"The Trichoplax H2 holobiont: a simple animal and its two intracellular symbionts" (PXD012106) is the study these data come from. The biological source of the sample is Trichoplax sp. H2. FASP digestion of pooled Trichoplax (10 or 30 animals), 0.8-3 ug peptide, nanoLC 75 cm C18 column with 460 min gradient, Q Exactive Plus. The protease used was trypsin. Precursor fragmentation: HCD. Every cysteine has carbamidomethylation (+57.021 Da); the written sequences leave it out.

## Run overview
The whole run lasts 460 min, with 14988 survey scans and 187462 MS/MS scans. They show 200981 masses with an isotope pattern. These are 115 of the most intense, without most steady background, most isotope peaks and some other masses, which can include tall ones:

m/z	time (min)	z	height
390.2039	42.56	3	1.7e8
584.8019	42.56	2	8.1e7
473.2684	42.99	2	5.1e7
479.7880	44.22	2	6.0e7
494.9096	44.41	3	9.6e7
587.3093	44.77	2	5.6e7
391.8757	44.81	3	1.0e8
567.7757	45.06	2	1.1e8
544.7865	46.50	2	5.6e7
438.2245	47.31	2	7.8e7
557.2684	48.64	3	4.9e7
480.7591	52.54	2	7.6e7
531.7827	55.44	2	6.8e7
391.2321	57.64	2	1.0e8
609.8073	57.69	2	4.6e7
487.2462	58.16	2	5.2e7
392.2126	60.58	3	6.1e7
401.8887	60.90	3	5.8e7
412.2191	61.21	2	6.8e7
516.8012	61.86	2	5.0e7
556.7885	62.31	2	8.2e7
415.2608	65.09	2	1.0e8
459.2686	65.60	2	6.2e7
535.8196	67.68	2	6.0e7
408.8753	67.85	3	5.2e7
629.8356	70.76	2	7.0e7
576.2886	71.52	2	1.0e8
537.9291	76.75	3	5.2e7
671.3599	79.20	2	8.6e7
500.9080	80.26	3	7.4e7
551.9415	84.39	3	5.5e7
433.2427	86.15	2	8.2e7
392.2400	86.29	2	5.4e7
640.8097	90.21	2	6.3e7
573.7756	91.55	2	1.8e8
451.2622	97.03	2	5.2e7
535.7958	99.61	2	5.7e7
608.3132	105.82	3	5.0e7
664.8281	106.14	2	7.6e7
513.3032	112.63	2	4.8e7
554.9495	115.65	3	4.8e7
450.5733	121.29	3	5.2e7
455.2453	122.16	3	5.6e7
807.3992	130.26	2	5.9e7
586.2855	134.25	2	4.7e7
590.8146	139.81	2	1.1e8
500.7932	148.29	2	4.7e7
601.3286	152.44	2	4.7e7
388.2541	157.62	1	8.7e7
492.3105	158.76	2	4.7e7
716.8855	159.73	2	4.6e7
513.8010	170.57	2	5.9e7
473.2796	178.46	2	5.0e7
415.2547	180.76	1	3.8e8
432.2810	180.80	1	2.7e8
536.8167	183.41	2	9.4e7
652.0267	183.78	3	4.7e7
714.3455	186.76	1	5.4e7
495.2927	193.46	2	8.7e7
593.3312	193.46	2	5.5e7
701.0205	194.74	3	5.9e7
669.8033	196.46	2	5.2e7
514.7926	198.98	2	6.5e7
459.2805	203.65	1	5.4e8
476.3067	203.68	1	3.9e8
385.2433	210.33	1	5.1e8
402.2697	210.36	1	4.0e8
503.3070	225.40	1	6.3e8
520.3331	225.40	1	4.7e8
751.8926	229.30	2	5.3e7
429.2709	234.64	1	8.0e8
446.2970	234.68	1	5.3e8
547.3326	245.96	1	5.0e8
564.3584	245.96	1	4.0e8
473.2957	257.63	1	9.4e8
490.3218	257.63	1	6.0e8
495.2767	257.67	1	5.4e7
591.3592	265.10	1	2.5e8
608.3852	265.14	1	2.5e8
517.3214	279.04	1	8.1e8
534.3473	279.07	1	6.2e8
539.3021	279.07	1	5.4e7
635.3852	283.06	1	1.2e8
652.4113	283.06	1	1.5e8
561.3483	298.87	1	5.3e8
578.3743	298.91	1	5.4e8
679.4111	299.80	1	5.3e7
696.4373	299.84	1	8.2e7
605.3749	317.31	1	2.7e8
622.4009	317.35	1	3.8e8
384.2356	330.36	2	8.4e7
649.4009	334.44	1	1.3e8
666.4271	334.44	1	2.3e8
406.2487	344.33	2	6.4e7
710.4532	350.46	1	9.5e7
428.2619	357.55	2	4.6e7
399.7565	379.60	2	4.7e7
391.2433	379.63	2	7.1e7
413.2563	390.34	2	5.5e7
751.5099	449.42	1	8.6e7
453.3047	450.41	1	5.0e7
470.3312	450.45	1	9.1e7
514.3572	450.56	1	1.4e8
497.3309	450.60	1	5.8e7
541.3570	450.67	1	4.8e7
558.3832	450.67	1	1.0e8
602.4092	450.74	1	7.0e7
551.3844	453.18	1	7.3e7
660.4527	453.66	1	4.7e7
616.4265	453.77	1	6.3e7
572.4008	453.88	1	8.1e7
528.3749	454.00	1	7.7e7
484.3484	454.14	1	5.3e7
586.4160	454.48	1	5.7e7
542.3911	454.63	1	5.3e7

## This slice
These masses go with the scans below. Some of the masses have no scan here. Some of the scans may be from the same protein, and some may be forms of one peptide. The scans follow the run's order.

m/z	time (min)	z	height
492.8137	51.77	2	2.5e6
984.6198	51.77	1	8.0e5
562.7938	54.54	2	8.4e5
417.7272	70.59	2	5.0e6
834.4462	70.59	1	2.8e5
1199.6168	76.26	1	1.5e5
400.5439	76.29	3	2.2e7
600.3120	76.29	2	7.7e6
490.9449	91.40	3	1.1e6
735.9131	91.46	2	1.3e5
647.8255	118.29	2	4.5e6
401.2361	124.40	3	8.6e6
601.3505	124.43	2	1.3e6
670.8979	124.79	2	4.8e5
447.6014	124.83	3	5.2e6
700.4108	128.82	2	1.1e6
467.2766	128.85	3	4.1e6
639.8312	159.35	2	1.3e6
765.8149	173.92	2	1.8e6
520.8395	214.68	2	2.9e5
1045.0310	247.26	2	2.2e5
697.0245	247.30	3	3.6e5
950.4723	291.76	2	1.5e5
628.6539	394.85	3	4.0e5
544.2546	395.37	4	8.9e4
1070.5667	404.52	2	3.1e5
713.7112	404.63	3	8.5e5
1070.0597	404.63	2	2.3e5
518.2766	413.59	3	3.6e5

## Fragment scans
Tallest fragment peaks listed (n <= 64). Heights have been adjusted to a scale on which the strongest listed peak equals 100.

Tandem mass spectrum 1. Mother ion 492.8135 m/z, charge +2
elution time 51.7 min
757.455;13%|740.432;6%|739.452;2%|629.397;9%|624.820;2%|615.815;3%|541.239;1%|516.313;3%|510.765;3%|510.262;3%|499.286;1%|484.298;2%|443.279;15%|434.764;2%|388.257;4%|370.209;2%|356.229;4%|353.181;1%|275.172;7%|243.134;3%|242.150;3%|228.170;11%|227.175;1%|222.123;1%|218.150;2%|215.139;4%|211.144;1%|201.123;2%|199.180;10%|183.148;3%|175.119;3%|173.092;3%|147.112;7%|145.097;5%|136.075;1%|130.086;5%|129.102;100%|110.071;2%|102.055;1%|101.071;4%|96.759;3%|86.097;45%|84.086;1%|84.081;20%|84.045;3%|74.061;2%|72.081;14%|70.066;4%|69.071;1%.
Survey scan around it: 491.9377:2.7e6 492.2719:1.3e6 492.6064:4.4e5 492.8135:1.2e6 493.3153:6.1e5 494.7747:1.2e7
Explained peaks: 147.11 [y1 +K], 218.15 [y2 +A], 275.17 [y3 +G], 388.26 [y4 +I], 516.31 [y5 +Q], 629.40 [y6 +L], 757.46 [y7 +Q], 443.28 [y8²⁺ +K], 228.17 [b2 +VK], 356.23 [b3 +Q], 129.10 [y1-H2O], 130.09 [y1-NH3], 201.12 [y2-NH3], 499.29 [y5-NH3], 740.43 [y7-NH3], 434.76 [y8-NH3²⁺], 211.14 [b2-NH3], 484.30 [precursor-NH3²⁺], 242.15 [internal QL], 370.21 [internal QLQ], 72.08 [immonium V], 84.05 [immonium Q-NH3], 84.08 [immonium K-NH3], 86.10 [immonium L/I], 101.07 [immonium Q]
Best match: VKQLQIGAK
Probability correct: 0.99

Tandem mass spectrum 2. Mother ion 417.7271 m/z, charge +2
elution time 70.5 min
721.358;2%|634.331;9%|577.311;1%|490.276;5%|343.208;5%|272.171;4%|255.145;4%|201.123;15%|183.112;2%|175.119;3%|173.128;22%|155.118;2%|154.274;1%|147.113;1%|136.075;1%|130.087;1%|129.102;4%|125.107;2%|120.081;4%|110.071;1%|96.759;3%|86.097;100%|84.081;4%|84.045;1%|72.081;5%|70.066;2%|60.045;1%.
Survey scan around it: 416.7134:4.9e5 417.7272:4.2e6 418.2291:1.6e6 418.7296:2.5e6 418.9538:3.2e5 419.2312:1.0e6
Explained peaks: 175.12 [y1 +R], 272.17 [y2 +P], 343.21 [y3 +A], 490.28 [y4 +F], 577.31 [y5 +S], 634.33 [y6 +G], 721.36 [y7 +S], 201.12 [b2 +LS], 255.15 [y2-NH3], 183.11 [b2-H2O], 173.13 [a2], 60.05 [immonium S], 70.07 [immonium P], 86.10 [immonium L/I], 120.08 [immonium F]
Best match: LSGSFAPR
Probability correct: 0.99

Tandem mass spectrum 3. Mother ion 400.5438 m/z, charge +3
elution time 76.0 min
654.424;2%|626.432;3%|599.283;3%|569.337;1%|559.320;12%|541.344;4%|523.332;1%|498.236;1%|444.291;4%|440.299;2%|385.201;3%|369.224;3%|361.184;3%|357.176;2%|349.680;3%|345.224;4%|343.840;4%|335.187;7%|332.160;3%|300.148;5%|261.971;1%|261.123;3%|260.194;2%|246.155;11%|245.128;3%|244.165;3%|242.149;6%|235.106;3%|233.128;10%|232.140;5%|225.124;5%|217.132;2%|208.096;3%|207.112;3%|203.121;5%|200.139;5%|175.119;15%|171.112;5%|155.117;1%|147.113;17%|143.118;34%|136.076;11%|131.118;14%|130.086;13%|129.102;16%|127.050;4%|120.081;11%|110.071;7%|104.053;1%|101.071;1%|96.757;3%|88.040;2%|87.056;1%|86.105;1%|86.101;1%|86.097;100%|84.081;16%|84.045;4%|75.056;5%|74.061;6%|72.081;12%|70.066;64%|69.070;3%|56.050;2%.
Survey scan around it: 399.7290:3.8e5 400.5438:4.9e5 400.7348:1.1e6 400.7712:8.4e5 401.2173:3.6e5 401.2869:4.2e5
Explained peaks: 175.12 [y1 +R], 246.16 [y2 +A], 361.18 [y3 +D], 498.24 [y4 +H], 599.28 [y5 +T], 300.15 [y5²⁺], 349.68 [y6²⁺ +V], 385.20 [y7²⁺ +A], 343.84 [y9³⁺ +PY], 171.11 [b2 +GI], 143.12 [a2], 207.11 [internal YA-CO], 233.13 [internal PY-CO], 235.11 [internal YA], 261.12 [internal PY], 332.16 [internal PYA], 70.07 [immonium P], 72.08 [immonium V], 74.06 [immonium T], 86.10 [immonium L/I], 88.04 [immonium D], 110.07 [immonium H], 136.08 [immonium Y]
Best match: GIPYAVTHDAR
Probability correct: 0.99

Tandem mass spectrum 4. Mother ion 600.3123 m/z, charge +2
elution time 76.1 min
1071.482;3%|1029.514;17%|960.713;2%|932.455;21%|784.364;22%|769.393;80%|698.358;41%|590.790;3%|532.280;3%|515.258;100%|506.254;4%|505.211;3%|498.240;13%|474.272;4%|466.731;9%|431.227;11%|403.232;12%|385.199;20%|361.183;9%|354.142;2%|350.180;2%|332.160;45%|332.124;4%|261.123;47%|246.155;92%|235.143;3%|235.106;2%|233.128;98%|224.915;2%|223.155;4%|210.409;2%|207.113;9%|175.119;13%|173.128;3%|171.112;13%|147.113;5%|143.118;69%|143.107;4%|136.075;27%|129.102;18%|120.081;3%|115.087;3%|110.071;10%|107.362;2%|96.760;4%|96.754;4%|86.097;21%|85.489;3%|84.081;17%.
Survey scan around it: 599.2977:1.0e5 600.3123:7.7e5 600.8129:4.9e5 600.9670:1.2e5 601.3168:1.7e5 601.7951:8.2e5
Same neutral mass as scan 3, in a different charge state and at about the same time. The peaks in common include scan 3's b2, y1, y2, y3, y4 and y7²⁺.
Explained peaks: 175.12 [y1 +R], 246.16 [y2 +A], 361.18 [y3 +D], 498.24 [y4 +H], 698.36 [y6 +VT], 769.39 [y7 +A], 385.20 [y7²⁺], 932.46 [y8 +Y], 466.73 [y8²⁺], 1029.51 [y9 +P], 515.26 [y9²⁺], 171.11 [b2 +GI], 431.23 [b4 +PY], 506.25 [y9-H2O²⁺], 143.12 [a2], 403.23 [a4], 207.11 [internal YA-CO], 233.13 [internal PY-CO], 235.11 [internal YA], 261.12 [internal PY], 332.16 [internal PYA], 354.14 [internal THD], 86.10 [immonium L/I], 110.07 [immonium H], 136.08 [immonium Y]
Best match: GIPYAVTHDAR
Probability correct: 0.99

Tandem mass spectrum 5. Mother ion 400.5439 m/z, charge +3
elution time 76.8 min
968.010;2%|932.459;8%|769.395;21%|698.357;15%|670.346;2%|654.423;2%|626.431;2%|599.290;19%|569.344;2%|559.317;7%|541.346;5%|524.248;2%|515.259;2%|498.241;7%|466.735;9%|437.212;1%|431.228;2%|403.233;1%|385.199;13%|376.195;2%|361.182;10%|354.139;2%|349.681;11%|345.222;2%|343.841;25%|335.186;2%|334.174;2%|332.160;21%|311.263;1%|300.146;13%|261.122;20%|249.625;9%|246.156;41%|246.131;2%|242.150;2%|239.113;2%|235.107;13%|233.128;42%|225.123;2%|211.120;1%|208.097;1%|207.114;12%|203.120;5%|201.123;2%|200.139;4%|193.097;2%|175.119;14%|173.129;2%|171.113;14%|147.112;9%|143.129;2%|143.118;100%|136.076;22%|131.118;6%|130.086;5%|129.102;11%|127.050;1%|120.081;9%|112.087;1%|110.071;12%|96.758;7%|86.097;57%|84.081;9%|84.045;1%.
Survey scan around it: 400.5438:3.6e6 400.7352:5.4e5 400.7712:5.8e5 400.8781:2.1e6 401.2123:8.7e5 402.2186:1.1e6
The same neutral mass as scan 4, in a different charge state. Recurring here: that scan's y3, y4, y6, y7, y7²⁺, y8, y8²⁺ and y9²⁺.
Explained peaks: 175.12 [y1 +R], 246.16 [y2 +A], 361.18 [y3 +D], 498.24 [y4 +H], 249.63 [y4²⁺], 599.29 [y5 +T], 300.15 [y5²⁺], 698.36 [y6 +V], 349.68 [y6²⁺], 769.40 [y7 +A], 385.20 [y7²⁺], 932.46 [y8 +Y], 466.74 [y8²⁺], 515.26 [y9²⁺ +P], 343.84 [y9³⁺], 171.11 [b2 +GI], 431.23 [b4 +PY], 376.20 [y7-H2O²⁺], 143.12 [a2], 403.23 [a4], 173.13 [internal VT-CO], 201.12 [internal VT], 207.11 [internal YA-CO], 211.12 [internal TH-CO], 233.13 [internal PY-CO], 235.11 [internal YA], 239.11 [internal TH], 261.12 [internal PY], 332.16 [internal PYA], 334.17 [internal YAV], 354.14 [internal THD], 86.10 [immonium L/I], 110.07 [immonium H], 112.09 [immonium R-NH3], 136.08 [immonium Y]
Best match: GIPYAVTHDAR
Probability correct: 0.99

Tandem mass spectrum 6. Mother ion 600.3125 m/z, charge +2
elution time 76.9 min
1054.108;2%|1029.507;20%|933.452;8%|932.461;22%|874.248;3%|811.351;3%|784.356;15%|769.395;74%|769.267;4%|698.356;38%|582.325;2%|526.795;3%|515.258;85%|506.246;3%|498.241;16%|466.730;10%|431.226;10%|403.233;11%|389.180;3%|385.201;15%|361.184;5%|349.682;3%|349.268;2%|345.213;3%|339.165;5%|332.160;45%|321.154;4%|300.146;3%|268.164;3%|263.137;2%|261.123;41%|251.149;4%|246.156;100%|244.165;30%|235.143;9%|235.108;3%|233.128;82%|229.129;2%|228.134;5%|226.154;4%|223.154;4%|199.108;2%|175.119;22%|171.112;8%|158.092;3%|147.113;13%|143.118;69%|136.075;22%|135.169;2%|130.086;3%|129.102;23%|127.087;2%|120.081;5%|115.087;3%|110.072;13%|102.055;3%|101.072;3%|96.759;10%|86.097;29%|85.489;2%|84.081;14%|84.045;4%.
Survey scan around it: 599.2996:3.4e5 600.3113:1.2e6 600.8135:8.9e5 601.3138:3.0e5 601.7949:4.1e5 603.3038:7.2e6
Same precursor as scan 4. The peaks in common include scan 4's y4, y6, y7, y7²⁺, y8, y8²⁺, y9 and y9²⁺.
Explained peaks: 175.12 [y1 +R], 246.16 [y2 +A], 361.18 [y3 +D], 498.24 [y4 +H], 300.15 [y5²⁺ +T], 698.36 [y6 +V], 349.68 [y6²⁺], 769.40 [y7 +A], 385.20 [y7²⁺], 932.46 [y8 +Y], 466.73 [y8²⁺], 1029.51 [y9 +P], 515.26 [y9²⁺], 171.11 [b2 +GI], 268.16 [b3 +P], 431.23 [b4 +Y], 158.09 [y1-NH3], 229.13 [y2-NH3], 506.25 [y9-H2O²⁺], 143.12 [a2], 403.23 [a4], 233.13 [internal PY-CO], 235.11 [internal YA], 261.12 [internal PY], 332.16 [internal PYA], 86.10 [immonium L/I], 110.07 [immonium H], 136.08 [immonium Y]
Best match: GIPYAVTHDAR
Probability correct: 0.99

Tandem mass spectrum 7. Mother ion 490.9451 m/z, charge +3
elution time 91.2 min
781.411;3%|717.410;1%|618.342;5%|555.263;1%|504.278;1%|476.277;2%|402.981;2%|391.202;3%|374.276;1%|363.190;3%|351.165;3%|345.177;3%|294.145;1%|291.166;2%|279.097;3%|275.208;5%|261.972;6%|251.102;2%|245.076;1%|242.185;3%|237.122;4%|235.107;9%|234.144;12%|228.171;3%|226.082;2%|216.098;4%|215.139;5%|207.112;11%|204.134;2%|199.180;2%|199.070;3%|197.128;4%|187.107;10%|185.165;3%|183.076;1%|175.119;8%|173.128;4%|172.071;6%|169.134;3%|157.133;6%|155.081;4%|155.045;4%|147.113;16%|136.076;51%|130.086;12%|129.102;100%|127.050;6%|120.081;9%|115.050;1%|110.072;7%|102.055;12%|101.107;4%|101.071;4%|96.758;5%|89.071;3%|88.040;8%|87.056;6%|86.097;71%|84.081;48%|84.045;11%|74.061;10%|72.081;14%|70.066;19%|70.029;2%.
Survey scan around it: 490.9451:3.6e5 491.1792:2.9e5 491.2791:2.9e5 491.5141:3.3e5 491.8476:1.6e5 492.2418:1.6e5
Explained peaks: 147.11 [y1 +K], 74.06 [y1²⁺], 275.21 [y2 +K], 374.28 [y3 +V], 618.34 [y5 +DE], 781.41 [y6 +Y], 391.20 [y6²⁺], 242.19 [b2 +LK], 129.10 [y1-H2O], 130.09 [y1-NH3], 72.08 [immonium V], 84.05 [immonium E-H2O], 84.08 [immonium K-NH3], 86.10 [immonium L/I], 88.04 [immonium D], 101.11 [immonium K], 102.06 [immonium E], 136.08 [immonium Y]
Best match: LKYALTYDEVKK
Probability correct: 0.99

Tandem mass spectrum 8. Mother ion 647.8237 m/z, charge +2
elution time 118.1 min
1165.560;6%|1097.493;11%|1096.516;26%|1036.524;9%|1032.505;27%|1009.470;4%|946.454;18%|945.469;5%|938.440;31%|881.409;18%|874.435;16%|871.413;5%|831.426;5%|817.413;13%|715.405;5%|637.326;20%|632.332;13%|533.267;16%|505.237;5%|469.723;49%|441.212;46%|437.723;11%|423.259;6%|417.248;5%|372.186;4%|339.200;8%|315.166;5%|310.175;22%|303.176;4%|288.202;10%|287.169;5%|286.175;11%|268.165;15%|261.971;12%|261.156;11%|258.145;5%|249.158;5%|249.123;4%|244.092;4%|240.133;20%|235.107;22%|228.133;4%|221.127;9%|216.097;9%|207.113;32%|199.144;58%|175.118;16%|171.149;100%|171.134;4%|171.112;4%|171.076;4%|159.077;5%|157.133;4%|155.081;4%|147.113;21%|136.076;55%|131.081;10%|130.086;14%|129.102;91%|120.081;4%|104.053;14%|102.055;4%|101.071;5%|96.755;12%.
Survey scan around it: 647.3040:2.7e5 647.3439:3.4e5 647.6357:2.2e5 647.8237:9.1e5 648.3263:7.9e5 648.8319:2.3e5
Explained peaks: 175.12 [y1 +R], 288.20 [y2 +L], 417.25 [y3 +E], 637.33 [y5 +GY], 881.41 [y7 +PM(+15.99)], 441.21 [y7²⁺], 938.44 [y8 +G], 469.72 [y8²⁺], 1009.47 [y9 +A], 505.24 [y9²⁺], 1096.52 [y10 +S], 199.14 [b2 +VV], 286.18 [b3 +S], 817.41 [y7-CH4SO], 874.44 [y8-CH4SO], 437.72 [y8-CH4SO²⁺], 1032.51 [y10-CH4SO], 268.17 [b3-H2O], 339.20 [b4-H2O], 171.15 [a2], 131.08 [internal SA-CO], 155.08 [internal GP], 159.08 [internal SA], 216.10 [internal SAG], 240.13 [internal VSA-H2O], 258.15 [internal VSA], 315.17 [internal VSAG], 102.06 [immonium E], 104.05 [immonium M], 136.08 [immonium Y]
Best match: VVSAGPM(+15.99)GYELR
Probability correct: 0.99

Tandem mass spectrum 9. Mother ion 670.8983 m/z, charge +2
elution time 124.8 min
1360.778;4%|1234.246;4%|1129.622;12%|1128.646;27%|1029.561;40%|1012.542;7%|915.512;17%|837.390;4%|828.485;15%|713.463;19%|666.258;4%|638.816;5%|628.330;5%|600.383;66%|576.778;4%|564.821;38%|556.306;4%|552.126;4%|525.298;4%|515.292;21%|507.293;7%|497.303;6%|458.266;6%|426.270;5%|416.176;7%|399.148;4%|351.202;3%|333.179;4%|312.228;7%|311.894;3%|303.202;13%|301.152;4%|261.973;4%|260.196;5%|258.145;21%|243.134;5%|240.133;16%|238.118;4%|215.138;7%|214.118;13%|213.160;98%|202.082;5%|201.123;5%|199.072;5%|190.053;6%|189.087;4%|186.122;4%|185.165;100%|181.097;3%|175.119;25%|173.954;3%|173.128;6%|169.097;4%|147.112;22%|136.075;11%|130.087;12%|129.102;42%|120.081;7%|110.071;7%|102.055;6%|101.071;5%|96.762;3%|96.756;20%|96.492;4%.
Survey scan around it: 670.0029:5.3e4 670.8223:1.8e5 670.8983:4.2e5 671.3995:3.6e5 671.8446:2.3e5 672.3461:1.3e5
Explained peaks: 175.12 [y1 +R], 600.38 [y5], 713.46 [y6 +I], 828.49 [y7 +D], 915.51 [y8 +S], 458.27 [y8²⁺], 1029.56 [y9 +N], 515.29 [y9²⁺], 1128.65 [y10 +V], 564.82 [y10²⁺], 213.16 [b2 +LV], 312.23 [b3 +V], 426.27 [b4 +N], 628.33 [b6 +SD], 1012.54 [y9-NH3], 556.31 [y10-NH3²⁺], 185.17 [a2], 173.13 [internal LS-CO], 186.12 [internal VN-CO], 201.12 [internal LS], 202.08 [internal NS], 214.12 [internal VN], 301.15 [internal VNS], 416.18 [internal VNSD]
Best match: LVVNSDIPLSKR
Probability correct: 0.99

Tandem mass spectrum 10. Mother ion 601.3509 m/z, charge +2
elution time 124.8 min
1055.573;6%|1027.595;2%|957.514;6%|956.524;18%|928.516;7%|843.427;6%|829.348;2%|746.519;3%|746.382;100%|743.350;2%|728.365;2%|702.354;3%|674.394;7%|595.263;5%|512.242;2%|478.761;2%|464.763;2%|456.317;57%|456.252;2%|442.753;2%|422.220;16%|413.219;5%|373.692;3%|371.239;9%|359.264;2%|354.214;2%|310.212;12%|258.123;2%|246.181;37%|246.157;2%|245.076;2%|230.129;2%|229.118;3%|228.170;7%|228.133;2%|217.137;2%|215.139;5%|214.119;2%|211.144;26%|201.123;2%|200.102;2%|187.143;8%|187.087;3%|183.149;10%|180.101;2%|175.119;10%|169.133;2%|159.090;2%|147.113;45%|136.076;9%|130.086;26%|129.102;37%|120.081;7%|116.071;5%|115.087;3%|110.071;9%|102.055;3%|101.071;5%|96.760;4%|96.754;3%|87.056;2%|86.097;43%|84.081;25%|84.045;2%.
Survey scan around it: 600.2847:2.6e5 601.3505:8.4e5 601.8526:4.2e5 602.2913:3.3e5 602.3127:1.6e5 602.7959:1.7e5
Explained peaks: 147.11 [y1 +K], 246.18 [y2 +V], 359.26 [y3 +L], 456.32 [y4 +P], 215.14 [b2 +TI], 371.24 [b3 +R], 746.38 [b6 +YPD], 373.69 [b6²⁺], 843.43 [b7 +P], 422.22 [b7²⁺], 956.52 [b8 +L], 478.76 [b8²⁺], 1055.57 [b9 +V], 129.10 [y1-H2O], 130.09 [y1-NH3], 228.17 [y2-H2O], 354.21 [b3-NH3], 728.37 [b6-H2O], 413.22 [b7-H2O²⁺], 187.14 [a2], 1027.60 [a9], 183.15 [internal PL-CO], 211.14 [internal PL], 310.21 [internal PLV], 84.08 [immonium K-NH3], 86.10 [immonium L/I], 136.08 [immonium Y]
Best match: TIRYPDPLVK
Probability correct: 0.99

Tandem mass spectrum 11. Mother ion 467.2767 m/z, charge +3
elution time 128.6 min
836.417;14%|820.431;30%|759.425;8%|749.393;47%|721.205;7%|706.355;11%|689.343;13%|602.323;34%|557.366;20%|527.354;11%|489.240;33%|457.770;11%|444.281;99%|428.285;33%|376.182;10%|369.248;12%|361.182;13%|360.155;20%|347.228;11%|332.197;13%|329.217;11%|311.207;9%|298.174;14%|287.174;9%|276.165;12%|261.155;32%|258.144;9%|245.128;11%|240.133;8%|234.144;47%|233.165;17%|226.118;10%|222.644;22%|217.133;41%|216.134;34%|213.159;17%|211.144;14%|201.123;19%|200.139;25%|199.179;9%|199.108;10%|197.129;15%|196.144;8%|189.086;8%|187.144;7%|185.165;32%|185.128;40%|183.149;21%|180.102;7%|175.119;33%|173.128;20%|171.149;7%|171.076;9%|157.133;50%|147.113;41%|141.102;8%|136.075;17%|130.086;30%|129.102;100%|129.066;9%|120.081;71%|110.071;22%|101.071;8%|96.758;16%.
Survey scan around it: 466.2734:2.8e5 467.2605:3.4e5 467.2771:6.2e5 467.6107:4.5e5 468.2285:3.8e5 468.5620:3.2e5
Explained peaks: 147.11 [y1 +K], 234.14 [y2 +S], 347.23 [y3 +L], 444.28 [y4 +P], 222.64 [y4²⁺], 557.37 [y5 +I], 759.43 [y7 +SD], 216.13 [b2 +SK], 329.22 [b3 +L], 428.29 [b4 +V], 527.35 [b5 +V], 129.10 [y1-H2O], 130.09 [y1-NH3], 199.11 [b2-NH3], 311.21 [b3-H2O], 298.17 [internal PLS]
Best match: SKLVVNSDIPLSK
Probability correct: 0.99

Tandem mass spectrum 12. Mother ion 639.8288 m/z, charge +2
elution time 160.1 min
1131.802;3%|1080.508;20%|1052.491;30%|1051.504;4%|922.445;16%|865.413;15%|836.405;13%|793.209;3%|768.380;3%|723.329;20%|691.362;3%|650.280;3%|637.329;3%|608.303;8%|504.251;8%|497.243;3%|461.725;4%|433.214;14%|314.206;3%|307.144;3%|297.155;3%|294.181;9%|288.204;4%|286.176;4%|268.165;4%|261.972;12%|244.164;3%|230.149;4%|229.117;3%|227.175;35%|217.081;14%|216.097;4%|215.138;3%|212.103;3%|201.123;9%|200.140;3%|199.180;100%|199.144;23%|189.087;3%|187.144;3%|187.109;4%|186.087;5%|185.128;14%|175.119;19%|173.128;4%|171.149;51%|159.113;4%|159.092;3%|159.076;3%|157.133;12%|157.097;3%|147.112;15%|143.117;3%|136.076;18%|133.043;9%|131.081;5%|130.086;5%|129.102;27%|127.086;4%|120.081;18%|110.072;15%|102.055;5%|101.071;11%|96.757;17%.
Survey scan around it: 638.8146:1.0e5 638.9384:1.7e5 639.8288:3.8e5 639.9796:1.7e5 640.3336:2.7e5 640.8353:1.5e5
Compared with scan 8, the neutral mass is about 15.99 Da lighter. Recurring here: scan 8's b2, b3, y1, y2 and y5. Shifted by that mass, divided by the ion's charge: scan 8's y7 to 865.41, y7²⁺ to 433.21, y8 to 922.45, y8²⁺ to 461.73, y9²⁺ to 497.24.
Explained peaks: 175.12 [y1 +R], 288.20 [y2 +L], 637.33 [y5 +GYE], 865.41 [y7 +PM], 433.21 [y7²⁺], 922.45 [y8 +G], 461.73 [y8²⁺], 497.24 [y9²⁺ +A], 1080.51 [y10 +S], 199.14 [b2 +VV], 286.18 [b3 +S], 268.17 [b3-H2O], 171.15 [a2], 216.10 [internal SAG], 102.06 [immonium E], 136.08 [immonium Y]
Best match: VVSAGPMGYELR
Probability correct: 0.99

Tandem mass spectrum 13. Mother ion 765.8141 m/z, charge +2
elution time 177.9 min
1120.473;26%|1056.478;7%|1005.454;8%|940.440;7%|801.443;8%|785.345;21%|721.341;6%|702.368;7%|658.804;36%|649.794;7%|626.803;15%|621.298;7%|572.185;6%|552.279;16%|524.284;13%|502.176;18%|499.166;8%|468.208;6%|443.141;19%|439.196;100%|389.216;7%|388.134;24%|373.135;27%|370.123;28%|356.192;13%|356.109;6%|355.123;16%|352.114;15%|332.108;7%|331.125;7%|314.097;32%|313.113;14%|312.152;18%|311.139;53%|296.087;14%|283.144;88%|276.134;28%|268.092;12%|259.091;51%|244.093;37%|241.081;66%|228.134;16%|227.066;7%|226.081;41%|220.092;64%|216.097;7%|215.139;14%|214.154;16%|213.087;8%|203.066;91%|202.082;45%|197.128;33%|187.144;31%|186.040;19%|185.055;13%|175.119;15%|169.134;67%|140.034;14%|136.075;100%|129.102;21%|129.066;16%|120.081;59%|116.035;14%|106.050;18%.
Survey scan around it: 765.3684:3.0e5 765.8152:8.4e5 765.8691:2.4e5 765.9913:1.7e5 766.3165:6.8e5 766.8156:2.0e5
Explained peaks: 106.05 [y1 +S], 220.09 [y2 +N], 311.14 [b2 +YF], 439.20 [b3 +Q], 552.28 [b4 +I], 202.08 [y2-H2O], 203.07 [y2-NH3], 331.13 [y3-H2O], 332.11 [y3-NH3], 283.14 [a2], 524.28 [a4], 355.12 [internal NEE-H2O], 356.19 [internal QIN], 370.12 [internal EEE-H2O], 373.14 [internal NEE], 388.13 [internal EEE], 389.22 [internal FQI], 502.18 [internal NEEE], 120.08 [immonium F], 136.08 [immonium Y]
Best match: YFQINEEEEENS
Probability correct: 0.90

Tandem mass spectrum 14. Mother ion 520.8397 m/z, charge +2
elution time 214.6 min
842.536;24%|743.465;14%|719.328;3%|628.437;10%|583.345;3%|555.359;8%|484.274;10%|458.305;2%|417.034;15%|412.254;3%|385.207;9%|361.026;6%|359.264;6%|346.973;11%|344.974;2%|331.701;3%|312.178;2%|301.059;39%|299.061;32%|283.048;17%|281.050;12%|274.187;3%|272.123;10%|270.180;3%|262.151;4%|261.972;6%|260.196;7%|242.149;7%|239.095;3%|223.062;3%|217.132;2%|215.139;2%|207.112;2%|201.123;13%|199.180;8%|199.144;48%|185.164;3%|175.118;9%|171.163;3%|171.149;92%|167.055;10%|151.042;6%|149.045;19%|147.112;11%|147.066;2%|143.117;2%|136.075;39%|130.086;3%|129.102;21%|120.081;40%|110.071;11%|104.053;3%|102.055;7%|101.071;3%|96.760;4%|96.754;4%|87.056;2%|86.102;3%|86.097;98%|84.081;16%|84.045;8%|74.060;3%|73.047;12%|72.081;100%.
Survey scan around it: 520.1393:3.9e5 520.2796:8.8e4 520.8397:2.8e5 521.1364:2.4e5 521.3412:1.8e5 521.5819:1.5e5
Explained peaks: 147.11 [y1 +K], 260.20 [y2 +L], 359.26 [y3 +V], 628.44 [y6 +GVL], 743.47 [y7 +D], 842.54 [y8 +V], 199.14 [b2 +VV], 129.10 [y1-H2O], 130.09 [y1-NH3], 171.15 [a2], 270.18 [internal GVL], 272.12 [internal VDG], 385.21 [internal DGVL], 72.08 [immonium V], 84.08 [immonium K-NH3], 86.10 [immonium L/I]
Best match: VVVDGVLVLK
Probability correct: 0.99

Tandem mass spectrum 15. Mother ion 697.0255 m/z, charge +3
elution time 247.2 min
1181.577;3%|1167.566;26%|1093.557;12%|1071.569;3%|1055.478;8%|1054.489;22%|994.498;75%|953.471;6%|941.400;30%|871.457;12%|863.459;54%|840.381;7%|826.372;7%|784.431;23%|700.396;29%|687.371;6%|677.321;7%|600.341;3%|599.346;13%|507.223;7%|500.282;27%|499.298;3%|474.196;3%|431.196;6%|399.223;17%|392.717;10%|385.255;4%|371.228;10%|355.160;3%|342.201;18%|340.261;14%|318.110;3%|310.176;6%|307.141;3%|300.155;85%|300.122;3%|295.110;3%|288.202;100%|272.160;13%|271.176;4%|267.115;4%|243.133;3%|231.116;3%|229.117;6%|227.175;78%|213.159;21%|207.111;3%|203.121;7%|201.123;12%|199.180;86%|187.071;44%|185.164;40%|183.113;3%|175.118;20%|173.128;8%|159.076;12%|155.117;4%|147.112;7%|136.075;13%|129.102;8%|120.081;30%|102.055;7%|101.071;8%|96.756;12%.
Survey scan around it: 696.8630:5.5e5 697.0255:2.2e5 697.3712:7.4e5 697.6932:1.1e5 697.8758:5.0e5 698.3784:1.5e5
Explained peaks: 175.12 [y1 +R], 288.20 [y2 +I], 385.26 [y3 +P], 499.30 [y4 +N], 600.34 [y5 +T], 687.37 [y6 +S], 784.43 [y7 +P], 392.72 [y7²⁺], 871.46 [y8 +S], 1071.57 [y10 +SL], 201.12 [b2 +LS], 271.18 [y2-NH3], 183.11 [b2-H2O], 173.13 [a2], 101.07 [immonium Q], 102.06 [immonium E], 120.08 [immonium F]
Best match: LSQDGIQEFSLSPSTNPIR
Probability correct: 0.99
Probably mixed in: GELVMYTVPDLR/2 at m/z 696.86, with 187.07 [b2], 300.16 [b3], 399.22 [b4], 500.28 [y4], 599.35 [y5], 700.40 [y6], 863.46 [y7], 994.50 [y8]

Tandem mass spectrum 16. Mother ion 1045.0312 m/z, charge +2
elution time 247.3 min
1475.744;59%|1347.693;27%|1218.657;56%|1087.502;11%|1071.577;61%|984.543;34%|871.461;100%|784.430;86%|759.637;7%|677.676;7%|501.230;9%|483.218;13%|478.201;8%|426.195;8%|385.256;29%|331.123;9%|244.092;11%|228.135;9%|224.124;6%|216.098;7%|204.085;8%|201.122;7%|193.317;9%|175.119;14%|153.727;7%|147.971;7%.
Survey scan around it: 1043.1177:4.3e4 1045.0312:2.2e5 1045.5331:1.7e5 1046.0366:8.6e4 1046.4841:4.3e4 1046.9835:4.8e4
The same neutral mass as scan 15, in a different charge state and at about the same time. Shared peaks include that scan's b2, y1, y3, y7, y8 and y10.
Explained peaks: 175.12 [y1 +R], 385.26 [y3 +PI], 784.43 [y7], 871.46 [y8 +S], 984.54 [y9 +L], 1071.58 [y10 +S], 1218.66 [y11 +F], 1347.69 [y12 +E], 1475.74 [y13 +Q], 201.12 [b2 +LS], 501.23 [b5 +QDG], 426.20 [b4-H2O], 483.22 [b5-H2O], 1087.50 [b10-H2O], 216.10 [internal SQ], 244.09 [internal QD], 331.12 [internal SQD]
Best match: LSQDGIQEFSLSPSTNPIR
Probability correct: 0.99

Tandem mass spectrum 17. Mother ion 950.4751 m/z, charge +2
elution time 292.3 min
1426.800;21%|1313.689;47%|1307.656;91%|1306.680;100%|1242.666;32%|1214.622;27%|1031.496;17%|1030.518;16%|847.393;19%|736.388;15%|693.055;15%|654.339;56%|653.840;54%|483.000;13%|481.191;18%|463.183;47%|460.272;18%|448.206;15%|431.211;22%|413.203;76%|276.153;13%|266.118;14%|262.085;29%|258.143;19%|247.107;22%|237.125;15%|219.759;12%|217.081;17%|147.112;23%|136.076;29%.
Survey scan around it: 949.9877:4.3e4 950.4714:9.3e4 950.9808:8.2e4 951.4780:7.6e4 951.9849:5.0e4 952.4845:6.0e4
Explained peaks: 147.11 [y1 +K], 276.15 [y2 +E], 460.27 [y4 +AI], 1306.68 [y12], 653.84 [y12²⁺], 217.08 [b2 +TD], 431.21 [b4 +IT], 258.14 [y2-H2O], 1242.67 [y12-CH4SO], 413.20 [b4-H2O], 136.08 [immonium Y], 654.34 [y12²⁺+i]
Best match: TDITYPAGFM(+15.99)DVIAIEK
Probability correct: 0.90

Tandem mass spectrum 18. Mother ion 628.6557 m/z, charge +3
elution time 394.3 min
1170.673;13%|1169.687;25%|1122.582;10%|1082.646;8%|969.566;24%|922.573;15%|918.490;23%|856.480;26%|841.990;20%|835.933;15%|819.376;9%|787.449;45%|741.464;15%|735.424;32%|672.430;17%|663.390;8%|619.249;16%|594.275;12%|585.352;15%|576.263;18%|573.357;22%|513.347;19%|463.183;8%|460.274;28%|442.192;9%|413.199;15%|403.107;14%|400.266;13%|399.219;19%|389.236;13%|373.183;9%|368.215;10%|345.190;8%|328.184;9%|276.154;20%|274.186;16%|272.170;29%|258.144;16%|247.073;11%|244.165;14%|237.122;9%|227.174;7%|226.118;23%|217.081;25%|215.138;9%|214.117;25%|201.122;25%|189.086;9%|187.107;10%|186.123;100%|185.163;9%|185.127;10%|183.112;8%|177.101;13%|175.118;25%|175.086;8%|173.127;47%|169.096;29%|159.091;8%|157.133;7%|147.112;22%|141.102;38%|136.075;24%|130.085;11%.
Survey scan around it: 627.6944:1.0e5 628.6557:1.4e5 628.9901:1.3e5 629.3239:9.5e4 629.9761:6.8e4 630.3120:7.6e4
Compared with scan 17, this peptide measures about 15.99 Da lighter. Shared peaks include scan 17's b2, y1, y2 and y4.
Explained peaks: 147.11 [y1 +K], 276.15 [y2 +E], 389.24 [y3 +I], 460.27 [y4 +A], 573.36 [y5 +I], 672.43 [y6 +V], 787.45 [y7 +D], 918.49 [y8 +M], 1122.58 [y10 +GF], 217.08 [b2 +TD], 594.28 [b5 +ITY], 819.38 [b8 +PAG], 130.09 [y1-NH3], 258.14 [y2-H2O], 413.20 [b4-H2O], 576.26 [b5-H2O], 189.09 [a2], 226.12 [internal PAG], 328.18 [internal DVI], 373.18 [internal PAGF], 399.22 [internal DVIA], 619.25 [internal PAGFMD], 136.08 [immonium Y]
Best match: TDITYPAGFMDVIAIEK
Probability correct: 0.99

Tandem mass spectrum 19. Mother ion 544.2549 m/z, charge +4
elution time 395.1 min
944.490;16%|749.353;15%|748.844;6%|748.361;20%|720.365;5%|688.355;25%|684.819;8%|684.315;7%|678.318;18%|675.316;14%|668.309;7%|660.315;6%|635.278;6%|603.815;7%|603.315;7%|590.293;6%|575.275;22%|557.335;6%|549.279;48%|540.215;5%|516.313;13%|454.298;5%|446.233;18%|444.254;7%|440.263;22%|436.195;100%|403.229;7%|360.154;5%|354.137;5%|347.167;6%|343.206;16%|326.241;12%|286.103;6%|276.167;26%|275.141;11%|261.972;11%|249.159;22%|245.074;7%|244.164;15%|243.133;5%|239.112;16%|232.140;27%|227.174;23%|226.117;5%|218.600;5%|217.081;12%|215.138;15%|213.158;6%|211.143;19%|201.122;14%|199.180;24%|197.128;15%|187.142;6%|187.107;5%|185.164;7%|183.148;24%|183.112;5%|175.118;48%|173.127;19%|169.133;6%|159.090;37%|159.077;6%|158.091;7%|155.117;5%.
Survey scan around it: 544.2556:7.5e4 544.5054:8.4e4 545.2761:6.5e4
Explained peaks: 175.12 [y1 +R], 276.17 [y2 +T], 436.20 [y3 +C], 218.60 [y3²⁺], 549.28 [y4 +I], 275.14 [y4²⁺], 678.32 [y5 +E], 239.11 [b2 +HT], 354.14 [b3 +D], 540.22 [b4 +W], 668.31 [b5 +K], 684.32 [b11²⁺], 748.84 [b12²⁺ +E], 158.09 [y1-NH3], 660.32 [y5-H2O], 675.32 [b11-H2O²⁺], 159.09 [immonium W], 684.82 [b11²⁺+i]
Best match: HTDWKPLWSTDEEICTR
Probability correct: 0.99

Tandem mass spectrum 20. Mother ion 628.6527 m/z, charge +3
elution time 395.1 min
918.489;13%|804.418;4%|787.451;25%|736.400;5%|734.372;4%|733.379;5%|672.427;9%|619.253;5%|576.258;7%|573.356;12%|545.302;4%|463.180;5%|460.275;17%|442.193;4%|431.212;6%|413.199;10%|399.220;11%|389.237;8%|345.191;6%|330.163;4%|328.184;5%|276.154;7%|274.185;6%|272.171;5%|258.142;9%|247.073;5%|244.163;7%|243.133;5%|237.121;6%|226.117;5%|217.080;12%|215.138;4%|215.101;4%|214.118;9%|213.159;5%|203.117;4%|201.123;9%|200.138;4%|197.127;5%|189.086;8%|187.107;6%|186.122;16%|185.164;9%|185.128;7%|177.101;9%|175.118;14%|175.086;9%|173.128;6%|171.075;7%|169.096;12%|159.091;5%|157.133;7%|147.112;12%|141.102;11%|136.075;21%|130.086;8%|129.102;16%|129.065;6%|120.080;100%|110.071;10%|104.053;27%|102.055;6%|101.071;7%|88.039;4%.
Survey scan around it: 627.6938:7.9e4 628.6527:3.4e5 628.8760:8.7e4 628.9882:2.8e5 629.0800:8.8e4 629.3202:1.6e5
The same precursor as scan 18. Shared peaks include scan 18's y1, y2, y3, y4, y5, y6, y7 and y8.
Explained peaks: 147.11 [y1 +K], 276.15 [y2 +E], 389.24 [y3 +I], 460.28 [y4 +A], 573.36 [y5 +I], 672.43 [y6 +V], 787.45 [y7 +D], 918.49 [y8 +M], 217.08 [b2 +TD], 330.16 [b3 +I], 431.21 [b4 +T], 129.10 [y1-H2O], 130.09 [y1-NH3], 258.14 [y2-H2O], 413.20 [b4-H2O], 576.26 [b5-H2O], 189.09 [a2], 101.07 [internal AG-CO], 129.07 [internal AG], 141.10 [internal PA-CO], 157.13 [internal IA-CO], 169.10 [internal PA], 185.13 [internal IA], 185.16 [internal VI-CO], 187.11 [internal DV-CO], 197.13 [internal IT-H2O], 213.16 [internal VI], 215.10 [internal DV], 215.14 [internal IT], 226.12 [internal PAG], 243.13 [internal IE], 247.07 [internal MD], 328.18 [internal DVI], 399.22 [internal DVIA], 619.25 [internal PAGFMD], 88.04 [immonium D], 102.06 [immonium E], 104.05 [immonium M], 120.08 [immonium F], 136.08 [immonium Y]
Best match: TDITYPAGFMDVIAIEK
Probability correct: 0.99

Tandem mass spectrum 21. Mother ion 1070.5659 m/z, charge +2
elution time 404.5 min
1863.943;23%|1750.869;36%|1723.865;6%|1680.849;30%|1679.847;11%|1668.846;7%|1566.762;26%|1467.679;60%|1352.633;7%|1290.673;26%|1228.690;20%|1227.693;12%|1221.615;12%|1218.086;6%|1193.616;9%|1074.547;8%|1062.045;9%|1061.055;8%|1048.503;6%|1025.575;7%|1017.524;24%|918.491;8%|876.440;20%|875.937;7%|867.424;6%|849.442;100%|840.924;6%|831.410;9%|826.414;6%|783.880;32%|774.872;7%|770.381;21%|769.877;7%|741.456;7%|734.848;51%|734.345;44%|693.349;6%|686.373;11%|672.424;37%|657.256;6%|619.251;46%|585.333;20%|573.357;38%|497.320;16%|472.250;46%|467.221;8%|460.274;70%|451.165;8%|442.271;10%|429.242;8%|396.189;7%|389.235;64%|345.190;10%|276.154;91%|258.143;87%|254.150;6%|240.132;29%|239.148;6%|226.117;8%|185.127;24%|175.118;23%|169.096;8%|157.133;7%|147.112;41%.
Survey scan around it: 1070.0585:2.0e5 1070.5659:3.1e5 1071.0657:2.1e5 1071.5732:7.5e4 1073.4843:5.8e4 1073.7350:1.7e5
Explained peaks: 147.11 [y1 +K], 276.15 [y2 +E], 389.24 [y3 +I], 460.27 [y4 +A], 573.36 [y5 +I], 672.42 [y6 +V], 918.49 [y8 +MD], 1193.62 [y11 +AGF], 1290.67 [y12 +P], 472.25 [b4], 585.33 [b5 +I], 686.37 [b6 +T], 849.44 [b7 +Y], 1017.52 [b9 +PA], 1074.55 [b10 +G], 1221.62 [b11 +F], 1467.68 [b13 +MD], 734.35 [b13²⁺], 1566.76 [b14 +V], 783.88 [b14²⁺], 1679.85 [b15 +I], 1750.87 [b16 +A], 875.94 [b16²⁺], 1863.94 [b17 +I], 258.14 [y2-H2O], 239.15 [b2-NH3], 774.87 [b14-H2O²⁺], 831.41 [b15-H2O²⁺], 867.42 [b16-NH3²⁺], 1061.06 [precursor-H2O²⁺], 157.13 [internal IA-CO], 169.10 [internal PA], 185.13 [internal IA], 226.12 [internal PAG], 451.17 [internal GFMD], 619.25 [internal PAGFMD], 734.85 [b13²⁺+i], 876.44 [b16²⁺+i], 1680.85 [b15+i]
Best match: VRTDITYPAGFMDVIAIEK selected as M+1
Probability correct: 0.99

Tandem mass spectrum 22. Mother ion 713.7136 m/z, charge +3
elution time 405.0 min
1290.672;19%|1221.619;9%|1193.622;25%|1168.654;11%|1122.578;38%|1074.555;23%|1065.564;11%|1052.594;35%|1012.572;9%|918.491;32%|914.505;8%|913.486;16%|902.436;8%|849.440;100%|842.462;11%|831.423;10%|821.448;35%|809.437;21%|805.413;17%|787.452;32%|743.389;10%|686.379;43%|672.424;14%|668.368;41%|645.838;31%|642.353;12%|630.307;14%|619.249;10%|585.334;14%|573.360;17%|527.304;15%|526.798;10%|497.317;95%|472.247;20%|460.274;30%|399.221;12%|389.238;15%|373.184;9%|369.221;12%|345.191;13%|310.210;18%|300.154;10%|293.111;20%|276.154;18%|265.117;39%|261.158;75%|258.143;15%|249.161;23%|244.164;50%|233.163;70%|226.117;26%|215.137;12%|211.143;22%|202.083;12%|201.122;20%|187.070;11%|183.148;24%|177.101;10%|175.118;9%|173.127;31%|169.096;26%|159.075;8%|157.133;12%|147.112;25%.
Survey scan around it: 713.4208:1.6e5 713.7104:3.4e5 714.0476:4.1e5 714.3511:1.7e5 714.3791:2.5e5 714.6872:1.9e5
Relative to scan 18, this peptide measures about 255.17 Da heavier. Recurring here: that scan's y2, y3, y4, y5, y6, y7, y8 and y10. Moved by the same mass: scan 18's b2 to 472.25 (b4 here), b5 to 849.44 (b7 here), b8 to 1074.56 (b10 here).
Explained peaks: 147.11 [y1 +K], 276.15 [y2 +E], 389.24 [y3 +I], 460.27 [y4 +A], 573.36 [y5 +I], 672.42 [y6 +V], 787.45 [y7 +D], 918.49 [y8 +M], 1065.56 [y9 +F], 1122.58 [y10 +G], 1193.62 [y11 +A], 1290.67 [y12 +P], 645.84 [y12²⁺], 472.25 [b4], 585.33 [b5 +I], 686.38 [b6 +T], 849.44 [b7 +Y], 1074.56 [b10 +PAG], 1221.62 [b11 +F], 258.14 [y2-H2O], 668.37 [b6-H2O], 821.45 [a7], 226.12 [internal PAG], 373.18 [internal RTD], 399.22 [internal DVIA], 619.25 [internal PAGFMD]
Best match: VRTDITYPAGFMDVIAIEK
Probability correct: 0.99

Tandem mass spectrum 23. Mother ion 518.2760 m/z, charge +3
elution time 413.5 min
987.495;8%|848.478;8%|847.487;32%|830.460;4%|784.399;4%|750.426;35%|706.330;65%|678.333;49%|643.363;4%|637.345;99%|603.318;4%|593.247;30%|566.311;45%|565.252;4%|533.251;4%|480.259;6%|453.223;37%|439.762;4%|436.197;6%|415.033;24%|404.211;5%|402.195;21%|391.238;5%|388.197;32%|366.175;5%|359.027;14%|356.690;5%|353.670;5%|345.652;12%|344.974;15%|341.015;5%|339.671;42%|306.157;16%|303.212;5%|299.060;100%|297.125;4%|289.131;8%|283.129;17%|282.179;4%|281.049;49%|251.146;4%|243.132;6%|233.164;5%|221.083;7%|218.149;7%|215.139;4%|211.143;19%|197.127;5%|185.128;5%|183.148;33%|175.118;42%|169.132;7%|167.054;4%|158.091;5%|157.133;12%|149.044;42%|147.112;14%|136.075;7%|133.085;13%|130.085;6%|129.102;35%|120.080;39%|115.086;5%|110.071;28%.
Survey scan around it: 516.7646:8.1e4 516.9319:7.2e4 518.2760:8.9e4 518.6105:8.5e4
Explained peaks: 175.12 [y1 +R], 306.16 [y2 +M], 453.22 [y3 +F], 566.31 [y4 +I], 637.35 [y5 +A], 750.43 [y6 +L], 847.49 [y7 +P], 593.25 [b4], 297.13 [b4²⁺], 706.33 [b5 +L], 353.67 [b5²⁺], 402.20 [b6²⁺ +P], 987.50 [b8 +LA], 158.09 [y1-NH3], 289.13 [y2-NH3], 436.20 [y3-NH3], 830.46 [y7-NH3], 565.25 [a4], 678.33 [a5], 157.13 [internal LA-CO], 183.15 [internal LP-CO], 185.13 [internal LA], 211.14 [internal LP], 282.18 [internal PLA], 120.08 [immonium F]
Best match: FRECLPLAIFMR
Probability correct: 0.99

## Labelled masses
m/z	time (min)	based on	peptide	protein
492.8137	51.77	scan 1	VKQLQIGAK	40S ribosomal protein S4 (B3RYD1)
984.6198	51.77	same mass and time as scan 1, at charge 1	VKQLQIGAK	40S ribosomal protein S4 (B3RYD1)
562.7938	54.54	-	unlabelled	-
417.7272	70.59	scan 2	LSGSFAPR	40S ribosomal protein S4 (B3RYD1)
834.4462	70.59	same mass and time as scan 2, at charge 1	LSGSFAPR	40S ribosomal protein S4 (B3RYD1)
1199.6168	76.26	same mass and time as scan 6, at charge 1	GIPYAVTHDAR	40S ribosomal protein S4 (B3RYD1)
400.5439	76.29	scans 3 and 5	GIPYAVTHDAR	40S ribosomal protein S4 (B3RYD1)
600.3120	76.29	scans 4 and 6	GIPYAVTHDAR	40S ribosomal protein S4 (B3RYD1)
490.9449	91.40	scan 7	LKYALTYDEVKK	40S ribosomal protein S4 (B3RYD1)
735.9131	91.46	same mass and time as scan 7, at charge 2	LKYALTYDEVKK	40S ribosomal protein S4 (B3RYD1)
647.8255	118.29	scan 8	VVSAGPM(+15.99)GYELR	Large ribosomal subunit protein eL22 (B3RI65)
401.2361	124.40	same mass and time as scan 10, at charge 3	TIRYPDPLVK	40S ribosomal protein S4 (B3RYD1)
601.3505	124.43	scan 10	TIRYPDPLVK	40S ribosomal protein S4 (B3RYD1)
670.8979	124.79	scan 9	LVVNSDIPLSKR	Large ribosomal subunit protein eL22 (B3RI65)
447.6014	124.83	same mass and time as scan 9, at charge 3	LVVNSDIPLSKR	Large ribosomal subunit protein eL22 (B3RI65)
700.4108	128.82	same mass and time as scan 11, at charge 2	SKLVVNSDIPLSK	Large ribosomal subunit protein eL22 (B3RI65)
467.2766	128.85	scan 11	SKLVVNSDIPLSK	Large ribosomal subunit protein eL22 (B3RI65)
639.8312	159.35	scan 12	VVSAGPMGYELR	Large ribosomal subunit protein eL22 (B3RI65)
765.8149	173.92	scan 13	YFQINEEEEENS	Large ribosomal subunit protein eL22 (B3RI65)
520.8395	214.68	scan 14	VVVDGVLVLK	Eukaryotic translation initiation factor 2A (B3RIF1)
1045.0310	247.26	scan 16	LSQDGIQEFSLSPSTNPIR	Eukaryotic translation initiation factor 2A (B3RIF1)
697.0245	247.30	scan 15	LSQDGIQEFSLSPSTNPIR	Eukaryotic translation initiation factor 2A (B3RIF1)
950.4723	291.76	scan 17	TDITYPAGFM(+15.99)DVIAIEK	40S ribosomal protein S4 (B3RYD1)
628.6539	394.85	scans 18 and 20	TDITYPAGFMDVIAIEK	40S ribosomal protein S4 (B3RYD1)
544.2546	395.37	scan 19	HTDWKPLWSTDEEICTR	Eukaryotic translation initiation factor 2A (B3RIF1)
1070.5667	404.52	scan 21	VRTDITYPAGFMDVIAIEK selected as M+1	40S ribosomal protein S4 (B3RYD1)
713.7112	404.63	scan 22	VRTDITYPAGFMDVIAIEK	40S ribosomal protein S4 (B3RYD1)
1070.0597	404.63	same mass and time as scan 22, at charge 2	VRTDITYPAGFMDVIAIEK	40S ribosomal protein S4 (B3RYD1)
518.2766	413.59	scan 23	FRECLPLAIFMR	40S ribosomal protein S4 (B3RYD1)

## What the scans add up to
- Scans 1, 2, 3, 4, 5, 6, 7, 10, 17, 18, 20, 21, 22 and 23: 8 peptides of 40S ribosomal protein S4 (TRIADDRAFT_37748, B3RYD1, Trichoplax adhaerens). These scans cover residues 23-30, 38-49, 52-63, 76-94 and 126-155 of its 263 residues.
- Scans 8, 9, 11, 12 and 13: 4 peptides of Large ribosomal subunit protein eL22 (TRIADDRAFT_18459, B3RI65, Trichoplax adhaerens). These scans cover residues 55-68 and 89-112 of its 112 residues.
- Scans 14, 15, 16 and 19: 3 peptides of Eukaryotic translation initiation factor 2A (TRIADDRAFT_18281, B3RIF1, Trichoplax adhaerens). These scans cover residues 96-122 and 133-151 of its 383 residues.